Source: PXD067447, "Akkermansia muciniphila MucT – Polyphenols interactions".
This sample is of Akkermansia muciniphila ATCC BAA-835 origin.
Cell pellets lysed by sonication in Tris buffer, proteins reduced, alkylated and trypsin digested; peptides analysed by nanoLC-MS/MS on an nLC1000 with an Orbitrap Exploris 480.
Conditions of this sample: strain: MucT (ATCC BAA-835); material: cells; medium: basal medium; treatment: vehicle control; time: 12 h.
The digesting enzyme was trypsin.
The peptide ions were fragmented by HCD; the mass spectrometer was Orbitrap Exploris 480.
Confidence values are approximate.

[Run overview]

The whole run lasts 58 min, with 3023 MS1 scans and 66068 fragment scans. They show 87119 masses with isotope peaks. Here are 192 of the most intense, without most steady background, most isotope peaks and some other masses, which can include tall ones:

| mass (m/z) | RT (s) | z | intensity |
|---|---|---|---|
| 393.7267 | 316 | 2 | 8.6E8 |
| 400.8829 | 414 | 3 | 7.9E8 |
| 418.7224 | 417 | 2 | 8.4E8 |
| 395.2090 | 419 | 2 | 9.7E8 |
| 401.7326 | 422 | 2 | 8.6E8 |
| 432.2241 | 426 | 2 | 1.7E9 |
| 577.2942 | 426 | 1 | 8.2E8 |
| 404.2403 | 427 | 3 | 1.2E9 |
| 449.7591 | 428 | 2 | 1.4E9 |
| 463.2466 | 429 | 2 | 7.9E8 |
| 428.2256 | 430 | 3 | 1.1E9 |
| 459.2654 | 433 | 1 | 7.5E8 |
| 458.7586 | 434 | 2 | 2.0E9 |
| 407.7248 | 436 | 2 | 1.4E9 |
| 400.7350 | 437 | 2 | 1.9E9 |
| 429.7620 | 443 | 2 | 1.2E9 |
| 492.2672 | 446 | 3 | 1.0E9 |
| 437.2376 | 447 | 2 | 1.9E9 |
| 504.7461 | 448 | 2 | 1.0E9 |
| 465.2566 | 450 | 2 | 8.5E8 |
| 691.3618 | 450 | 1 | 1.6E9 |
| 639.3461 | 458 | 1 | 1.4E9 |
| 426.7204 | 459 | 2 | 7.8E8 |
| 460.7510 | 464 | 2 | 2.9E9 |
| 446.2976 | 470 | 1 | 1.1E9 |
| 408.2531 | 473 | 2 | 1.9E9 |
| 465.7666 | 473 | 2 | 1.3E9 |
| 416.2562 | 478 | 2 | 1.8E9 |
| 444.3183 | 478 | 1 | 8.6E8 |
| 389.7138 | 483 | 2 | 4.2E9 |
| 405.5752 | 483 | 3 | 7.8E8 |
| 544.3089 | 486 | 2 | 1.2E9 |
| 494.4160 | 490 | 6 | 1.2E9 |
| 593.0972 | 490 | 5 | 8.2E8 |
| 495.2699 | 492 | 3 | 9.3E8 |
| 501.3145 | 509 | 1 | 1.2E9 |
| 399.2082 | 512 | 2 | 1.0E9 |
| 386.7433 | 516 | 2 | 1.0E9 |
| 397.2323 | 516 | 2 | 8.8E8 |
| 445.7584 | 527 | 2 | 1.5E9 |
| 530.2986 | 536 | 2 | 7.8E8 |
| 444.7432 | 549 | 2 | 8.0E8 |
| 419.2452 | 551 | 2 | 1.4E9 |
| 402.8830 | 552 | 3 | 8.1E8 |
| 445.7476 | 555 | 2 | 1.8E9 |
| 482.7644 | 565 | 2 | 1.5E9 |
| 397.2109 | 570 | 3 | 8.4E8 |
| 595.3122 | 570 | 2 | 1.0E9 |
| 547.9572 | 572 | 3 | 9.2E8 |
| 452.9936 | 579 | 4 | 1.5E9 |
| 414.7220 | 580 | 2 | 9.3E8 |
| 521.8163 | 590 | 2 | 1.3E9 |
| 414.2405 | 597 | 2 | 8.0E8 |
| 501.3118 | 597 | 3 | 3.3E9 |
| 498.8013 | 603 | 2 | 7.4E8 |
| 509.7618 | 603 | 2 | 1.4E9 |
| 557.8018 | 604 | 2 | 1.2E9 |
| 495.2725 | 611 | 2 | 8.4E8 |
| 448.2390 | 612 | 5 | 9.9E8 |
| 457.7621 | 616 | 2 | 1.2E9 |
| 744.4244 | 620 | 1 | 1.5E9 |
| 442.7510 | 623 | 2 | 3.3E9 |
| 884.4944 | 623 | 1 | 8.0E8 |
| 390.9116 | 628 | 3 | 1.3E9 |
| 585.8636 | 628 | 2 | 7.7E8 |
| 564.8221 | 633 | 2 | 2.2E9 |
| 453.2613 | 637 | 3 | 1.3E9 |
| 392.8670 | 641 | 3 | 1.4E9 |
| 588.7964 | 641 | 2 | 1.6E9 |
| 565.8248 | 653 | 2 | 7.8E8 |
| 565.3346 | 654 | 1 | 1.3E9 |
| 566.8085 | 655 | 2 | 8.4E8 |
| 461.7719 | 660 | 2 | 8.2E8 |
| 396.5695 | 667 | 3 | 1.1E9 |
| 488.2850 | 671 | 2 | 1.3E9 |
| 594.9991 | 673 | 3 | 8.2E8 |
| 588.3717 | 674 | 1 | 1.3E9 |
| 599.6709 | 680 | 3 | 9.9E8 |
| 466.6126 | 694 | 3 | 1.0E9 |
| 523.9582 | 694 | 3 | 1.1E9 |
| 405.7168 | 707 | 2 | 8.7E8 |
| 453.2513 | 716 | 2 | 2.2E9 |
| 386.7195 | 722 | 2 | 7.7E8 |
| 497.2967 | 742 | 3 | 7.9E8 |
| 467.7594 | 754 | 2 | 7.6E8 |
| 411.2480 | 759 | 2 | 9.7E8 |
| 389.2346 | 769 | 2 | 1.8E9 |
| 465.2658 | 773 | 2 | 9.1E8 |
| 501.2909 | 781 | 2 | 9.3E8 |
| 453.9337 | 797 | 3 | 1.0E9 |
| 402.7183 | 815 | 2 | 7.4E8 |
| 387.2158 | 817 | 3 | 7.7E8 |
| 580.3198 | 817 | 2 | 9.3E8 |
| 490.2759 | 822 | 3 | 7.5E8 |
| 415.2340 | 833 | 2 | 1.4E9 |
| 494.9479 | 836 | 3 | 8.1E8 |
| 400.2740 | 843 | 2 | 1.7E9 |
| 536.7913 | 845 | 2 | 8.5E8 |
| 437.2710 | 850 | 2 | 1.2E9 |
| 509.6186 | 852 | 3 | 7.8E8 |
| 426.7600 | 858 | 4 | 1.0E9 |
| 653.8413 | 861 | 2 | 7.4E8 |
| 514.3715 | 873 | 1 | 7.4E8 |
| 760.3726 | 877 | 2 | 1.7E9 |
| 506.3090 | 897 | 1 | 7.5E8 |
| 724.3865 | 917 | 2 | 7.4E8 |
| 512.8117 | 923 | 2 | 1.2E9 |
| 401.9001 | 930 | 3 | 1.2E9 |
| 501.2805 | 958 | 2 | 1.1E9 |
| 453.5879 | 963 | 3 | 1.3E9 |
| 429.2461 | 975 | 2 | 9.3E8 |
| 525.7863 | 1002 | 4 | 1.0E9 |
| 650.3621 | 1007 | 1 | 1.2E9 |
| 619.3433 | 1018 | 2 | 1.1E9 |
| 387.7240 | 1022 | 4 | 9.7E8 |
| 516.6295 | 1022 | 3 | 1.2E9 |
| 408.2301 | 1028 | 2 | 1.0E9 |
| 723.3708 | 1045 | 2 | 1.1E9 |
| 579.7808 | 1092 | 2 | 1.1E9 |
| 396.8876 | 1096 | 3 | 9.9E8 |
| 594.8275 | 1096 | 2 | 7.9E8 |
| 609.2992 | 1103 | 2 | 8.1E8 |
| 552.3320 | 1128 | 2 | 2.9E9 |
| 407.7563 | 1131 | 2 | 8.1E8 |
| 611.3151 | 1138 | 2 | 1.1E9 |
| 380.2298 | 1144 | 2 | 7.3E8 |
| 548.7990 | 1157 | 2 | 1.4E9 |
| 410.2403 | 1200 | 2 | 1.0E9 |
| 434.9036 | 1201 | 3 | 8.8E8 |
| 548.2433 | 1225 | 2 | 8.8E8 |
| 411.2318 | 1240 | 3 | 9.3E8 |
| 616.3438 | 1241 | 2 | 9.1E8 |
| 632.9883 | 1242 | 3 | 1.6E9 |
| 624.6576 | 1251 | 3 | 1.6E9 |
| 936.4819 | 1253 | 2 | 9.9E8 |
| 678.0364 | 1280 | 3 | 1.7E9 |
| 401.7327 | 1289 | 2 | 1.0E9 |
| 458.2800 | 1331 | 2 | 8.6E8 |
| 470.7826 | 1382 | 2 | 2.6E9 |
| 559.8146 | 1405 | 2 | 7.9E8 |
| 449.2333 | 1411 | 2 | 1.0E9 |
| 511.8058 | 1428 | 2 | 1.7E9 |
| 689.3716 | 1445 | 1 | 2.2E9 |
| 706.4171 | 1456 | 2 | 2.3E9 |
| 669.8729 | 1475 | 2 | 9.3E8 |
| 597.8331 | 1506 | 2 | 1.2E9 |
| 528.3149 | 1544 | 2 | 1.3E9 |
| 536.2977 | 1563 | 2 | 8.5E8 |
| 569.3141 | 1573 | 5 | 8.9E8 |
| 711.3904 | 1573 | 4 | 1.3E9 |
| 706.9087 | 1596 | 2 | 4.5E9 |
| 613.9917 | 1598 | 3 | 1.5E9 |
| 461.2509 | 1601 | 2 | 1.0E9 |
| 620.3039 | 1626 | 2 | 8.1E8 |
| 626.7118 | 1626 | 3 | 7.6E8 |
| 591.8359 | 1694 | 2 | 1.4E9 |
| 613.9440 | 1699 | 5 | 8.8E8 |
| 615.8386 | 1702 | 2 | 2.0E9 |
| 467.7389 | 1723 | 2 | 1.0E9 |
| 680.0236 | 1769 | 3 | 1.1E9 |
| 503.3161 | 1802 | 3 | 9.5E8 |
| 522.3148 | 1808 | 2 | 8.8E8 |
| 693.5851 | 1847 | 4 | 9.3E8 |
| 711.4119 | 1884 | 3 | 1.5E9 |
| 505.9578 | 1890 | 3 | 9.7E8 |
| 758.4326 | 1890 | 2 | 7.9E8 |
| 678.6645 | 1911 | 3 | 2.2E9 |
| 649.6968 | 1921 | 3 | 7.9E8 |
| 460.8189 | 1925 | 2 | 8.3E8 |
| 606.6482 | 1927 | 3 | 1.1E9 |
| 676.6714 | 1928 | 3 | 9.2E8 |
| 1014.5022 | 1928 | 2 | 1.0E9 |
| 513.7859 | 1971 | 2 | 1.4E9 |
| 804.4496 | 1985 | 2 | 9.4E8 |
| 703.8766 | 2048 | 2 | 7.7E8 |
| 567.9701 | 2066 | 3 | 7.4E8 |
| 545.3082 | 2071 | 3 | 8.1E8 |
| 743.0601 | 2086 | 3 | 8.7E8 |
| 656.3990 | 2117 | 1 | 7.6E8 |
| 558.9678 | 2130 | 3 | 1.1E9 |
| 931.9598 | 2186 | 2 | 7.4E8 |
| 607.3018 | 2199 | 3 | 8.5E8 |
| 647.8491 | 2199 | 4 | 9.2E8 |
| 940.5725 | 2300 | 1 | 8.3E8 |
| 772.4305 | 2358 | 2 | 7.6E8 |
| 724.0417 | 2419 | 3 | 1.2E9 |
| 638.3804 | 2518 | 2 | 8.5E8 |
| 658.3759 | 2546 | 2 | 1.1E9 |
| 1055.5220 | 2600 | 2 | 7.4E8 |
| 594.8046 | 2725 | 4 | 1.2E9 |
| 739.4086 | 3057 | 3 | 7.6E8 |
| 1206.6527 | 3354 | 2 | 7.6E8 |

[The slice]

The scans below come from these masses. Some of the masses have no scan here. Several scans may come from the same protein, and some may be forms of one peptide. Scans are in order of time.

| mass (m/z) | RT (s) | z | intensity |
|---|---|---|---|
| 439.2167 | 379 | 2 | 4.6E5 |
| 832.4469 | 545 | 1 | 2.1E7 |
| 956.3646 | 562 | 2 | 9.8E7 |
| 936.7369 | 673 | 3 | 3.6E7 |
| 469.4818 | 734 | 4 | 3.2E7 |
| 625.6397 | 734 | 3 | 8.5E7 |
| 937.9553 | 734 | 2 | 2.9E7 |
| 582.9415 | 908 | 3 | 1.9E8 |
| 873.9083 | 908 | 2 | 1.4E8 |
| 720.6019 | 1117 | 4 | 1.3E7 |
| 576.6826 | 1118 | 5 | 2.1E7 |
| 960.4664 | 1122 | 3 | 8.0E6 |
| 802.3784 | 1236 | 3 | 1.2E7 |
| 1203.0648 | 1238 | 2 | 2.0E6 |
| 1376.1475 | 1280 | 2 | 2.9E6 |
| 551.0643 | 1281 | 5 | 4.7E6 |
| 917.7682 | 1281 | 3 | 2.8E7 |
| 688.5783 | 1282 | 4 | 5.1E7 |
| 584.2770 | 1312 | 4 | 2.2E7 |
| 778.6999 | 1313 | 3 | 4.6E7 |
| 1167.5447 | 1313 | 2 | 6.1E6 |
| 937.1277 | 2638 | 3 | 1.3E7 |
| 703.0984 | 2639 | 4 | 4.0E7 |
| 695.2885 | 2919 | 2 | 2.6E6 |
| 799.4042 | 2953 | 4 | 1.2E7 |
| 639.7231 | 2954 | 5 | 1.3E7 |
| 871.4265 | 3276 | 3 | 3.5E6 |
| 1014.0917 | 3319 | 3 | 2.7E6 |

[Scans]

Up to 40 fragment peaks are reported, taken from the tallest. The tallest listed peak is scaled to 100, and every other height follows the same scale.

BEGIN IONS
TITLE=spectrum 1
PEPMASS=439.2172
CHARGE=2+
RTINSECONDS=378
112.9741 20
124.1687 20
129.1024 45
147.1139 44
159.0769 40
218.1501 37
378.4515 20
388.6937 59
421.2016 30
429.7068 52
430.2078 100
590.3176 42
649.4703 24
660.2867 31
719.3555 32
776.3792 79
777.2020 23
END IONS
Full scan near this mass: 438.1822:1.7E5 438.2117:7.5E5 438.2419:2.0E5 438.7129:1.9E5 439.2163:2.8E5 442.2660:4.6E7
Identified fragments: y1-H2O (129.10); y1 (147.11); b2 (159.08); y2 (218.15); y7++ (388.69); p-H2O++ (430.21); y5 (590.32); b6 (660.29); y6 (719.36); y7 (776.38)
Shortlist:
  TGEDKEAK (0.99)

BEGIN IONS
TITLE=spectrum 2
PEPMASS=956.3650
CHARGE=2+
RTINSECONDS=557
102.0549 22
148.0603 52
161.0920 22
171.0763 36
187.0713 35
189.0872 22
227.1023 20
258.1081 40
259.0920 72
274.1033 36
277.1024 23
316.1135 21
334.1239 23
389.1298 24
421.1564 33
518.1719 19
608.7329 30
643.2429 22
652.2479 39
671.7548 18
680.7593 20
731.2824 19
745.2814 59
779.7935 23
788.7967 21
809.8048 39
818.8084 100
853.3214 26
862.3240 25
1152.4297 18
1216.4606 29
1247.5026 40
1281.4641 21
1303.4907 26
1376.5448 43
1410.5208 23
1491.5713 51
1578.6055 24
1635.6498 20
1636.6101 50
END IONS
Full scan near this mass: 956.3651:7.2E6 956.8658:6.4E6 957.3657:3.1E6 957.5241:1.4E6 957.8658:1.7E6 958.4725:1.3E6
Identified fragments: immonium E (102.05); y1 (148.06); a2 (161.09); b2-H2O (171.08); GE internal (187.07); b2 (189.09); PE internal (227.10); b3-H2O (258.11); y2-H2O (259.09); SGE internal (274.10); y2 (277.10); y3-H2O (316.11); y3 (334.12); EDSG internal (389.13); y4 (421.16); y5-H2O (518.17); b15-NH3++ (809.80); y14++ (818.81); y15-H2O++ (853.32); y15++ (862.32); y10 (1152.43); b11 (1247.50); y11 (1281.46); b12 (1376.54); y12 (1410.52); b13 (1491.57); b14 (1578.61); y14 (1636.61)
Shortlist:
  TSSPEEERDSEEDSGEE (0.99)

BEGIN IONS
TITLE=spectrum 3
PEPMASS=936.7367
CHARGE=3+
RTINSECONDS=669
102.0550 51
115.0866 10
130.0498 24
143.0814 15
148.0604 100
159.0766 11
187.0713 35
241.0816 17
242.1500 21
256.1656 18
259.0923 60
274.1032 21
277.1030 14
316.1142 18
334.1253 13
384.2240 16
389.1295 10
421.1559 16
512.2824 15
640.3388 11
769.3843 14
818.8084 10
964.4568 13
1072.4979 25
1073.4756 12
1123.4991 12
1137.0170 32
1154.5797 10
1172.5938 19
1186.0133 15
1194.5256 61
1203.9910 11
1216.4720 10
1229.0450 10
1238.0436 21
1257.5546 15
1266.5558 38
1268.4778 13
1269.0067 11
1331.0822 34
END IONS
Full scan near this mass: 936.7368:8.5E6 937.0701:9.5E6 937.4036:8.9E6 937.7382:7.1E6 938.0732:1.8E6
Relative to scan 2, the neutral mass is about 896.47 Da heavier. Recurring here: that scan's y1, y2, y3, y4 and y14++.
Identified fragments: immonium E (102.06); a2 (115.09); y1-H2O (130.05); b2 (143.08); y1 (148.06); GE-CO internal (159.08); GE internal (187.07); LQ internal (242.15); b3 (256.17); y2-H2O (259.09); SGE internal (274.10); y2 (277.10); y3-H2O (316.11); y3 (334.13); b4 (384.22); EDSG internal (389.13); y4 (421.16); b5 (512.28); b6 (640.34); b7 (769.38); y14++ (818.81); b17++ (964.46); b19++ (1072.50); b20++ (1137.02); b11-H2O (1154.58); b11 (1172.59); b21-NH3++ (1186.01); b21++ (1194.53); y21-H2O++ (1203.99); b22-H2O++ (1229.05); b22++ (1238.04); b23-H2O++ (1257.55); b23++ (1266.56); b24++ (1331.08)
Shortlist:
  AALQQQEKTSSPEEERDSEEDSGEE (0.99)

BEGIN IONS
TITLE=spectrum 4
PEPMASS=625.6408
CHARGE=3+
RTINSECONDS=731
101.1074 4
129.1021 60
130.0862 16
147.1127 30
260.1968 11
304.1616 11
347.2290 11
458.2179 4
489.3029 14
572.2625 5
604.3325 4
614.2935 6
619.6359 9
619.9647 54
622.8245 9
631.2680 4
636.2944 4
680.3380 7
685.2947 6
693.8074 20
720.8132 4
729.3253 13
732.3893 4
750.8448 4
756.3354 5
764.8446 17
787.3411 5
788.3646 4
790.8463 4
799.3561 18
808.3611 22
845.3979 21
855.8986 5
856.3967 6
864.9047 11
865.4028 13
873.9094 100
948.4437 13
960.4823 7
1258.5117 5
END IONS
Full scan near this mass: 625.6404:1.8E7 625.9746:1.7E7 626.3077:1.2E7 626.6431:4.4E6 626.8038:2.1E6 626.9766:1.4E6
Identified fragments: a1 (101.11); y1-H2O (129.10); y1-NH3 (130.09); y1 (147.11); y2 (260.20); y3 (347.23); b9++ (458.22); y5 (489.30); b11++ (572.26); y6 (604.33); p-H2O+++ (619.64); p-NH3+++ (619.96); y11++ (622.82); b7 (631.27); b12++ (636.29); y12++ (680.34); b13-NH3++ (685.29); b13++ (693.81); b14-NH3++ (720.81); b14++ (729.33); y7 (732.39); b15-NH3++ (756.34); b15++ (764.84); b16-H2O++ (799.36); b16++ (808.36); y16++ (845.40); b17-H2O++ (855.90); b17-NH3++ (856.40); b17++ (864.90); y17-NH3++ (865.40); y17++ (873.91); y9 (960.48)
Shortlist:
  KGGGSEDRQPMQDAASLK (0.99)

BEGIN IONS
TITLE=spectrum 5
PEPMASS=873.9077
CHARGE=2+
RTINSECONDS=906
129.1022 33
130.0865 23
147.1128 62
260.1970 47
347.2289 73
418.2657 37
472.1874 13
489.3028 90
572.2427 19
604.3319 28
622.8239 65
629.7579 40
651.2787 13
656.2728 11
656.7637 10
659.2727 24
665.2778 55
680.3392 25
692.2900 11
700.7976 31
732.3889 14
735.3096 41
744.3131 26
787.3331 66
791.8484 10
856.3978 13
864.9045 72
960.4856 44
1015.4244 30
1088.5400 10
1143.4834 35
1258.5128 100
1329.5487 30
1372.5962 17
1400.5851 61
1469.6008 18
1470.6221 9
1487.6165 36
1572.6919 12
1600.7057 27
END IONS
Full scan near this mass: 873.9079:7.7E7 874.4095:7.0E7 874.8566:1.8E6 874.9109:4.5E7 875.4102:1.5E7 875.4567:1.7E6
Against scan 4, this peptide measures about 128.10 Da lighter. The peaks in common include that scan's y2, y3, y5, y6, y7, y9, y11++ and y12++. Shifted by that mass, divided by the ion's charge: that scan's b12++ to 572.24 (b11++ here), b13++ to 629.76 (b12++ here), b14++ to 665.28 (b13++ here), b15++ to 700.80 (b14++ here), b16++ to 744.31 (b15++ here).
Identified fragments: y1-H2O (129.10); y1-NH3 (130.09); y1 (147.11); y2 (260.20); y3 (347.23); y4 (418.27); PMQD internal (472.19); y5 (489.30); b11++ (572.24); y6 (604.33); y11++ (622.82); b12++ (629.76); b13-H2O++ (656.27); b13-NH3++ (656.76); b7 (659.27); b13++ (665.28); y12++ (680.34); b14-NH3++ (692.29); b14++ (700.80); y7 (732.39); b15-H2O++ (735.31); b15++ (744.31); b8 (787.33); b16-H2O++ (791.85); p-H2O++ (864.90); y9 (960.49); b10 (1015.42); y10 (1088.54); b11 (1143.48); b12 (1258.51); b13 (1329.55); a14 (1372.60); b14 (1400.59); b15-H2O (1469.60); b15 (1487.62); b16 (1600.71)
Shortlist:
  GGGSEDRQPMQDAASLK (0.99)

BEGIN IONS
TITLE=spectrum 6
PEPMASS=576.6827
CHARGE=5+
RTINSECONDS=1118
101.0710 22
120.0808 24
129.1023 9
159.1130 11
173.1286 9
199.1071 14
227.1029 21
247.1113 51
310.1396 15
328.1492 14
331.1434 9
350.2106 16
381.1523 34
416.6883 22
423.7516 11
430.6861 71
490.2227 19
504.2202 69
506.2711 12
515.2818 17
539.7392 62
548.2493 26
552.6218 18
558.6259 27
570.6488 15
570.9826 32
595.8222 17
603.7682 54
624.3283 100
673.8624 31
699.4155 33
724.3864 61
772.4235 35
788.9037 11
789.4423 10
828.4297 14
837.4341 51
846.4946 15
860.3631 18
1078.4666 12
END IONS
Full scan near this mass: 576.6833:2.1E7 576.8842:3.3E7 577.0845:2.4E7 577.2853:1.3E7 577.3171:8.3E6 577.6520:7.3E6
Identified fragments: immonium Q (101.07); immonium F (120.08); y1-H2O (129.10); PE-CO internal (199.11); PE internal (227.10); PET-H2O internal (310.14); PET internal (328.15); b7++ (381.15); y7++ (423.75); b8++ (430.69); b9++ (504.22); b10++ (539.74); y16+++ (558.63); y11++ (595.82); b11++ (603.77); y12++ (624.33); y13++ (673.86); y14++ (724.39); y15++ (788.90); y16-H2O++ (828.43); y16++ (837.43); y7 (846.49); b8 (860.36); b10 (1078.47)
Shortlist:
  HEQHGGDVFAQPETVGGASEGPFNKRK (0.90)

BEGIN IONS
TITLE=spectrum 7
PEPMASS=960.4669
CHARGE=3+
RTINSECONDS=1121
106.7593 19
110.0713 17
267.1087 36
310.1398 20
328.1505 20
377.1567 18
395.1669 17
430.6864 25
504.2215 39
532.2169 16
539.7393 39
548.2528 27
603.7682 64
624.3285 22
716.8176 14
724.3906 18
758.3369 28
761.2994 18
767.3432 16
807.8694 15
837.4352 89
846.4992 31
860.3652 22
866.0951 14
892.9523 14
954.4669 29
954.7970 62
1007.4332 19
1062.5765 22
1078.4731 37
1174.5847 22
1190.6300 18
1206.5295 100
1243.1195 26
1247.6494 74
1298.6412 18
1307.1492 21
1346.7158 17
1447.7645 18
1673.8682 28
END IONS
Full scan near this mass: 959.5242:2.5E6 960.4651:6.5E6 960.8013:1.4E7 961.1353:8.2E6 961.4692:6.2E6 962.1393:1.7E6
Same neutral mass as scan 6, in a different charge state and at about the same time. The peaks in common include that scan's b9++, b10, b10++, b11++, y7, y12++, y14++ and y16++.
Identified fragments: immonium H (110.07); b2 (267.11); PET-H2O internal (310.14); PET internal (328.15); b3-H2O (377.16); b3 (395.17); b8++ (430.69); b9++ (504.22); b10++ (539.74); b11++ (603.77); y12++ (624.33); b13++ (716.82); y14++ (724.39); b14-H2O++ (758.34); b7 (761.30); b14++ (767.34); b15-H2O++ (807.87); y16++ (837.44); y7 (846.50); b8 (860.37); y17-NH3++ (892.95); p-H2O+++ (954.47); p-NH3+++ (954.80); b9 (1007.43); y9 (1062.58); b10 (1078.47); y23++ (1174.58); y11 (1190.63); b11 (1206.53); y24++ (1243.12); y12 (1247.65); y25-NH3++ (1298.64); y25++ (1307.15); y13 (1346.72); y14 (1447.76); y16 (1673.87)
Shortlist:
  HEQHGGDVFAQPETVGGASEGPFNKRK (0.99)

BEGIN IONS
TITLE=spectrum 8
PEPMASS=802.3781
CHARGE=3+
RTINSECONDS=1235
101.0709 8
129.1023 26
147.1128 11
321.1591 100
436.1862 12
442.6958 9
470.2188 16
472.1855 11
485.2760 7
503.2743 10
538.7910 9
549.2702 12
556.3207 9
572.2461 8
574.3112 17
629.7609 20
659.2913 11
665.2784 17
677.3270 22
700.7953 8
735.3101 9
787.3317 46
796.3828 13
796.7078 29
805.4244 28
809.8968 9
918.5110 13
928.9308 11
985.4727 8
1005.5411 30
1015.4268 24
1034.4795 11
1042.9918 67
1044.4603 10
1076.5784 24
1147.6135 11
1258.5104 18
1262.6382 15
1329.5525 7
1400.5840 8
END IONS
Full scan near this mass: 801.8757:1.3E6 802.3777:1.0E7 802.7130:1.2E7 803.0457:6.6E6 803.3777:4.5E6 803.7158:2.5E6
Relative to scan 5, the neutral mass is about 658.31 Da heavier. Recurring here: scan 5's b11++, b12, b12++, b13, b13++, b14, b14++ and y1. Moved by the same mass: that scan's y2 to 918.51 (y7 here), y3 to 1005.54 (y8 here), y4 to 1076.58 (y9 here), y5 to 1147.61 (y10 here), y6 to 1262.64 (y11 here).
Identified fragments: immonium Q (101.07); y1-H2O (129.10); y1 (147.11); y2 (321.16); y3 (436.19); b9++ (442.70); PMQD internal (472.19); y8++ (503.27); y9++ (538.79); y4 (549.27); b11++ (572.25); y10++ (574.31); b12++ (629.76); b13++ (665.28); y5 (677.33); b14++ (700.80); b15-H2O++ (735.31); b8 (787.33); p-NH3+++ (796.71); y6 (805.42); y14++ (809.90); y7 (918.51); b18++ (928.93); b19++ (985.47); y8 (1005.54); b10 (1015.43); b20-NH3++ (1034.48); b20++ (1042.99); y9 (1076.58); y10 (1147.61); b12 (1258.51); y11 (1262.64); b13 (1329.55); b14 (1400.58)
Shortlist:
  GGGSEDRQPMQDAASLKQLDC[+71.0371]K (0.90)

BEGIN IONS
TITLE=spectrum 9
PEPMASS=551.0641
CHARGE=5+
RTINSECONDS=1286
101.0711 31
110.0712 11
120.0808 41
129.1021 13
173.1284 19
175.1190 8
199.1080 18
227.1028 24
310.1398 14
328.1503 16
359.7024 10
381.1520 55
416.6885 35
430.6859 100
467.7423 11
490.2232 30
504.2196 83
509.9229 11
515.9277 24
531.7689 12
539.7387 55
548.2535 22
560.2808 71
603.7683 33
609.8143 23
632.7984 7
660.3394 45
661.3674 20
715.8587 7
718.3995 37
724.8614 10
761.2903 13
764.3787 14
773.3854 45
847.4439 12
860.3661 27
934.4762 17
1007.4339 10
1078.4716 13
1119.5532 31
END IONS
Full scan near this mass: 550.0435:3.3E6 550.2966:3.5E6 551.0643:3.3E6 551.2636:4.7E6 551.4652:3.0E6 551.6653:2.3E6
Compared with scan 6, the neutral mass is about 128.09 Da lighter. Recurring here: that scan's b7++, b8, b8++, b9++, b10, b10++ and b11++. Shifted by that mass, divided by the ion's charge: scan 6's y7 to 718.40 (y6 here), y7++ to 359.70 (y6++ here), y11++ to 531.77 (y10++ here), y12++ to 560.28 (y11++ here), y13++ to 609.81 (y12++ here).
Identified fragments: immonium Q (101.07); immonium H (110.07); immonium F (120.08); y1 (175.12); PE-CO internal (199.11); PE internal (227.10); PET-H2O internal (310.14); PET internal (328.15); y6++ (359.70); b7++ (381.15); b8++ (430.69); y8++ (467.74); b9++ (504.22); y15+++ (515.93); y10++ (531.77); b10++ (539.74); y11++ (560.28); b11++ (603.77); y12++ (609.81); y13++ (660.34); y14-H2O++ (715.86); y6 (718.40); y14++ (724.86); b7 (761.29); y15-H2O++ (764.38); y15++ (773.39); y7 (847.44); b8 (860.37); y8 (934.48); b9 (1007.43); b10 (1078.47); y11 (1119.55)
Shortlist:
  HEQHGGDVFAQPETVGGASEGPFNKR (0.99)

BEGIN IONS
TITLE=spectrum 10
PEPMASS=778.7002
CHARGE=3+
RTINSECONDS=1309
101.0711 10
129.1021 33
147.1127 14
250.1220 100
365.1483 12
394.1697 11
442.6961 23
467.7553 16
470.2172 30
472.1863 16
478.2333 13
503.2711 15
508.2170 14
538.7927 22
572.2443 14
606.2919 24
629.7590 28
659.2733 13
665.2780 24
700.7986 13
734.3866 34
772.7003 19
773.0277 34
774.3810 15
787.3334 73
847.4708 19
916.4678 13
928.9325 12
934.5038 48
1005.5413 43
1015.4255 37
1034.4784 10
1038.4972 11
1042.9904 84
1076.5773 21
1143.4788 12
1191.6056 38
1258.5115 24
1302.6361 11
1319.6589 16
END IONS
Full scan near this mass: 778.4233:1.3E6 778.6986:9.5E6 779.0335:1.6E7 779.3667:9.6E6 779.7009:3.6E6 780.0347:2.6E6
Against scan 8, the neutral mass is about 71.03 Da lighter. Shared peaks include that scan's b11++, b12, b12++, b13++, b14++, b18++, b20++ and y1. Shifted by that mass: that scan's y2 to 250.12, y3 to 365.15, y4 to 478.23, y5 to 606.29, y6 to 734.39.
Identified fragments: immonium Q (101.07); y1-H2O (129.10); y1 (147.11); y2 (250.12); y3 (365.15); b8++ (394.17); b9++ (442.70); y8++ (467.76); PMQD internal (472.19); y4 (478.23); y9++ (503.27); b10++ (508.22); y10++ (538.79); b11++ (572.24); y5 (606.29); b12++ (629.76); b7 (659.27); b13++ (665.28); b14++ (700.80); y6 (734.39); p-H2O+++ (772.70); p-NH3+++ (773.03); y14++ (774.38); b8 (787.33); y7 (847.47); y16++ (916.47); b18++ (928.93); y8 (934.50); y9 (1005.54); b10 (1015.43); b20-NH3++ (1034.48); y18++ (1038.50); b20++ (1042.99); y10 (1076.58); b11 (1143.48); y11 (1191.61); b12 (1258.51); y12-NH3 (1302.64); y12 (1319.66)
Shortlist:
  GGGSEDRQPMQDAASLKQLDCK (0.99)

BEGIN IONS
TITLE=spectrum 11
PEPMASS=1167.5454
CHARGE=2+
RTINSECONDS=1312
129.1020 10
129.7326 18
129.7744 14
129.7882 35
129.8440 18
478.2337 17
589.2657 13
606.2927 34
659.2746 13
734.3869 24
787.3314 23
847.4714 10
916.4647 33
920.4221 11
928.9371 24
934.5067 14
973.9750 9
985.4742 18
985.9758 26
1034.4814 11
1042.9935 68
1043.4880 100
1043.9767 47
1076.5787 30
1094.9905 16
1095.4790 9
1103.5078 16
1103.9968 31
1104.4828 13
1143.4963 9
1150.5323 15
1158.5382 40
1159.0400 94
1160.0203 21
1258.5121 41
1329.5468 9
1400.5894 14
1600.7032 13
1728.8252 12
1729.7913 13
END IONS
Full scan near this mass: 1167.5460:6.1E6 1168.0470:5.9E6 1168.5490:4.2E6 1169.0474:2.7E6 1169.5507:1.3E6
Same neutral mass as scan 10, at another charge and at about the same time. Recurring here: scan 10's b20++, y4, y5, y6, y7, y8, y10 and y16++.
Identified fragments: y1-H2O (129.10); y4 (478.23); y5-NH3 (589.27); y5 (606.29); b7 (659.27); y6 (734.39); b8 (787.33); y7 (847.47); y16++ (916.46); b18-NH3++ (920.42); b18++ (928.94); y8 (934.51); y17++ (973.98); b19++ (985.47); b19++ 13C (985.98); b20-NH3++ (1034.48); b20++ (1042.99); b20++ 13C (1043.49); y10 (1076.58); b11 (1143.50); p-H2O++ (1158.54); p-NH3++ (1159.04); b12 (1258.51); b13 (1329.55); b14 (1400.59); b16 (1600.70)
Shortlist:
  GGGSEDRQPMQDAASLKQLDCK (0.99)

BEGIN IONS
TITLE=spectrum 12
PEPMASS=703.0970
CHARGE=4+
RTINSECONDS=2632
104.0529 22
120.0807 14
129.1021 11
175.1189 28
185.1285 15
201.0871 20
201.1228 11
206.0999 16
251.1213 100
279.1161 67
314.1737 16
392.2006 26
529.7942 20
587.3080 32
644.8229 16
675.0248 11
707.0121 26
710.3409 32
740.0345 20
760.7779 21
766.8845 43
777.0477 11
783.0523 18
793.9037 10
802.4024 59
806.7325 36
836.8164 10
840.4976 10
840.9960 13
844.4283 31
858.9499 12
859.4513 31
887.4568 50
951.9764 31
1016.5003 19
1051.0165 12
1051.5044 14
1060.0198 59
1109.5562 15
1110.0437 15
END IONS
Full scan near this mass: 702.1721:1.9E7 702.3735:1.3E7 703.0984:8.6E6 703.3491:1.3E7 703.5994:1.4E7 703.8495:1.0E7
Identified fragments: immonium M (104.05); immonium F (120.08); y1 (175.12); LA internal (185.13); AE internal (201.09); a2 (251.12); b2 (279.12); LAE internal (314.17); b3 (392.20); y9++ (529.79); y10++ (587.31); y11++ (644.82); y19+++ (707.01); y12++ (710.34); y20+++ (740.03); y13++ (766.88); y21+++ (783.05); y14++ (802.40); y22+++ (806.73); y23+++ (844.43); y15++ (858.95); y16++ (887.46); y17++ (951.98); y18++ (1016.50); y19-H2O++ (1051.02); y19-NH3++ (1051.50); y19++ (1060.02); y20++ (1109.56)
Shortlist:
  MFLAEVSEEGLALMDDQTAREAARR (0.99)

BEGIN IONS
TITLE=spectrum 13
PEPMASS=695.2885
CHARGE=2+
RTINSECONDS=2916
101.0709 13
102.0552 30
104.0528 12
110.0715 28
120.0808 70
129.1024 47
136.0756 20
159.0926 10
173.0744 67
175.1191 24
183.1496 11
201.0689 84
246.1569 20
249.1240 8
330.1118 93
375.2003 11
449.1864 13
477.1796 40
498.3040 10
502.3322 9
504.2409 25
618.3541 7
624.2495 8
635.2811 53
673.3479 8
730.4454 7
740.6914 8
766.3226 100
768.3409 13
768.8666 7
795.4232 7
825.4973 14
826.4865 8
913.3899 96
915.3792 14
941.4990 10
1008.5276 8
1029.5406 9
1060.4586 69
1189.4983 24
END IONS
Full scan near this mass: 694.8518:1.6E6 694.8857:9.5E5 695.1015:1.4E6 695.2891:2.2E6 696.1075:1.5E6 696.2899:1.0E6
Identified fragments: immonium E (102.06); immonium M (104.05); immonium F (120.08); a2 (173.07); y1 (175.12); b2 (201.07); y2 (246.16); b3 (330.11); y3 (375.20); a4 (449.19); b4 (477.18); y4 (504.24); b5 (624.25); y5 (635.28); y6 (766.32); y7 (913.39); y8 (1060.46); y9 (1189.50)
Shortlist:
  [+26.0157]-CAEFFMMEEAR (0.90)

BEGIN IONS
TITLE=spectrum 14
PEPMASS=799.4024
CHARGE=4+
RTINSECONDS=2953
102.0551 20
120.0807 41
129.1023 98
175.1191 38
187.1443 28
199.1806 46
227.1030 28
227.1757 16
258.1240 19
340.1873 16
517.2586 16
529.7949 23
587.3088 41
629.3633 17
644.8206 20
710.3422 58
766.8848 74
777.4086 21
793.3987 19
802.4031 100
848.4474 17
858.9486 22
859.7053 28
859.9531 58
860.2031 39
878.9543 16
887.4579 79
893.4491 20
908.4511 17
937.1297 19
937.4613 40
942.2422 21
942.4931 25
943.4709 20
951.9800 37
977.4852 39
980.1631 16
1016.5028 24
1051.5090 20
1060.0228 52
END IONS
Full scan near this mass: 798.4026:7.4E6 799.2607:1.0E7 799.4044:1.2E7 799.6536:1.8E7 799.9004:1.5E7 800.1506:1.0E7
Relative to scan 12, this peptide measures about 385.22 Da heavier. The peaks in common include scan 12's y12++, y13++, y14++, y15++, y16++, y17++, y18++ and y19++. Shifted by that mass: scan 12's b3 to 777.41 (b6 here).
Identified fragments: immonium E (102.06); immonium F (120.08); y1 (175.12); b2 (258.12); b4 (517.26); y9++ (529.79); y10++ (587.31); y11++ (644.82); y12++ (710.34); y13++ (766.88); b6 (777.41); y14-H2O++ (793.40); y14++ (802.40); b7 (848.45); y15++ (858.95); y16-NH3++ (878.95); y16++ (887.46); y24+++ (893.45); y25+++ (937.13); y25+++ 13C (937.46); y17-NH3++ (943.47); y17++ (951.98); b8 (977.49); y18++ (1016.50); y19-NH3++ (1051.51); y19++ (1060.02)
Shortlist:
  AWKMFLAEVSEEGLALMDDQTAREAARR (0.99)

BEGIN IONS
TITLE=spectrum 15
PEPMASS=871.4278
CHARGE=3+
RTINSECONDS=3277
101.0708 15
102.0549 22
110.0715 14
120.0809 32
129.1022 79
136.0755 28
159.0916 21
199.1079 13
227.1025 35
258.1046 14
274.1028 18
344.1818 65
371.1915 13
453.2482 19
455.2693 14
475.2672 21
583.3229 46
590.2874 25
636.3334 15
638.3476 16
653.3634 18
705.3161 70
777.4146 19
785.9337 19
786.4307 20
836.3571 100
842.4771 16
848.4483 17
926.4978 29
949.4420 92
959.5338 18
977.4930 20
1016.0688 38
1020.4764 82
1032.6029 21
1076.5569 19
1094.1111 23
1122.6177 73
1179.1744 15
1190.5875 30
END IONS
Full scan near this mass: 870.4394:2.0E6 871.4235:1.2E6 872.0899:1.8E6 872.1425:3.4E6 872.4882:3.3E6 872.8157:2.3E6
Identified fragments: immonium Q (101.07); immonium E (102.05); immonium F (120.08); immonium W (159.09); EGLA internal (371.19); y4 (475.27); y5 (590.29); y6 (705.32); b6 (777.41); y7 (836.36); b7 (848.45); y8 (949.44); b8 (977.49); y9 (1020.48); b9 (1076.56); y11 (1190.59)
Shortlist:
  AWKMFLAEVSEEGLALMDDQTAR selected as M+1 (0.99)

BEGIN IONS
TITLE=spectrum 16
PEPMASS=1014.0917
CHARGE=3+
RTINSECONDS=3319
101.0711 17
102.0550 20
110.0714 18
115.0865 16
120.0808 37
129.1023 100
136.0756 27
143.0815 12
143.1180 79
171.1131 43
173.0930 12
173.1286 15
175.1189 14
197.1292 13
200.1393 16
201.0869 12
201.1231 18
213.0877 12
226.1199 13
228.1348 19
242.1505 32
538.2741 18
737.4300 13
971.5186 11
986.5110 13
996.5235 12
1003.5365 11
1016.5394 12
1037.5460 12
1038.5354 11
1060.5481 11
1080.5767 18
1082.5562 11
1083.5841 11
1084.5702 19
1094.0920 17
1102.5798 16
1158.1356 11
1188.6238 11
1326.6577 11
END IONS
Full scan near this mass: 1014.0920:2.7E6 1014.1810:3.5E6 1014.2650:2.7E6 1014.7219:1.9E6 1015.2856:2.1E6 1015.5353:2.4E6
Identified fragments: none made
Shortlist: not identified

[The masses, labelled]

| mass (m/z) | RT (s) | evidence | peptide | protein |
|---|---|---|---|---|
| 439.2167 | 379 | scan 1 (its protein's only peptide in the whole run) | TGEDKEAK | Uncharacterized protein (B2ULG3) (rests on one peptide) |
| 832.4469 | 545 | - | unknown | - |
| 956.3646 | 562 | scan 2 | TSSPEEERDSEEDSGEE | Uncharacterized protein (B2UR70) |
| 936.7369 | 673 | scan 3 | AALQQQEKTSSPEEERDSEEDSGEE | Uncharacterized protein (B2UR70) |
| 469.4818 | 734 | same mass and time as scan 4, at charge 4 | KGGGSEDRQPMQDAASLK | Uncharacterized protein (B2UR70) |
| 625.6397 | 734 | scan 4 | KGGGSEDRQPMQDAASLK | Uncharacterized protein (B2UR70) |
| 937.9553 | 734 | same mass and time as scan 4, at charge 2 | KGGGSEDRQPMQDAASLK | Uncharacterized protein (B2UR70) |
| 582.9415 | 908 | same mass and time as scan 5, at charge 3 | GGGSEDRQPMQDAASLK | Uncharacterized protein (B2UR70) |
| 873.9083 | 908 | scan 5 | GGGSEDRQPMQDAASLK | Uncharacterized protein (B2UR70) |
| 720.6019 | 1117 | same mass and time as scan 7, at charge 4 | HEQHGGDVFAQPETVGGASEGPFNKRK | Uncharacterized protein (B2UR70) |
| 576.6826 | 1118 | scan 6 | HEQHGGDVFAQPETVGGASEGPFNKRK | Uncharacterized protein (B2UR70) |
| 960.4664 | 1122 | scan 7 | HEQHGGDVFAQPETVGGASEGPFNKRK | Uncharacterized protein (B2UR70) |
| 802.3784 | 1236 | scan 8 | GGGSEDRQPMQDAASLKQLDC[+71.0371]K | Uncharacterized protein (B2UR70) |
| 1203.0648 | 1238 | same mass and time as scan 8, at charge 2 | GGGSEDRQPMQDAASLKQLDC[+71.0371]K | Uncharacterized protein (B2UR70) |
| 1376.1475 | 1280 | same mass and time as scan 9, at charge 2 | HEQHGGDVFAQPETVGGASEGPFNKR | Uncharacterized protein (B2UR70) |
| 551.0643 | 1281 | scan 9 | HEQHGGDVFAQPETVGGASEGPFNKR | Uncharacterized protein (B2UR70) |
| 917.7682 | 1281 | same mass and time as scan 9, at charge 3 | HEQHGGDVFAQPETVGGASEGPFNKR | Uncharacterized protein (B2UR70) |
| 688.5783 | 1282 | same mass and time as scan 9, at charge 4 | HEQHGGDVFAQPETVGGASEGPFNKR | Uncharacterized protein (B2UR70) |
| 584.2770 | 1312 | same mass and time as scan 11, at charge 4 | GGGSEDRQPMQDAASLKQLDCK | Uncharacterized protein (B2UR70) |
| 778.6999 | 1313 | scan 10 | GGGSEDRQPMQDAASLKQLDCK | Uncharacterized protein (B2UR70) |
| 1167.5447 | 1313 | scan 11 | GGGSEDRQPMQDAASLKQLDCK | Uncharacterized protein (B2UR70) |
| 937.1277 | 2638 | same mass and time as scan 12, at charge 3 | MFLAEVSEEGLALMDDQTAREAARR | Uncharacterized protein (B2UR70) |
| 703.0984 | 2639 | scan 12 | MFLAEVSEEGLALMDDQTAREAARR | Uncharacterized protein (B2UR70) |
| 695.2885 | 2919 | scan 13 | [+26.0157]-CAEFFMMEEAR | Uncharacterized protein (B2UR70) |
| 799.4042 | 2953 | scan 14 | AWKMFLAEVSEEGLALMDDQTAREAARR | Uncharacterized protein (B2UR70) |
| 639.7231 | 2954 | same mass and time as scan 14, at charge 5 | AWKMFLAEVSEEGLALMDDQTAREAARR | Uncharacterized protein (B2UR70) |
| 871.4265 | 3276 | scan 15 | AWKMFLAEVSEEGLALMDDQTAR selected as M+1 | Uncharacterized protein (B2UR70) |
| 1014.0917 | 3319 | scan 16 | unknown | - |

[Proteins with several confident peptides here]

- Scans 2, 3, 4, 5, 6, 7, 8, 9, 10, 11, 12, 13, 14 and 15: 11 peptides of Uncharacterized protein (Amuc_1129, B2UR70). These scans cover residues 140-166, 173-195, 201-228, 232-242 and 249-273 of its 273 residues.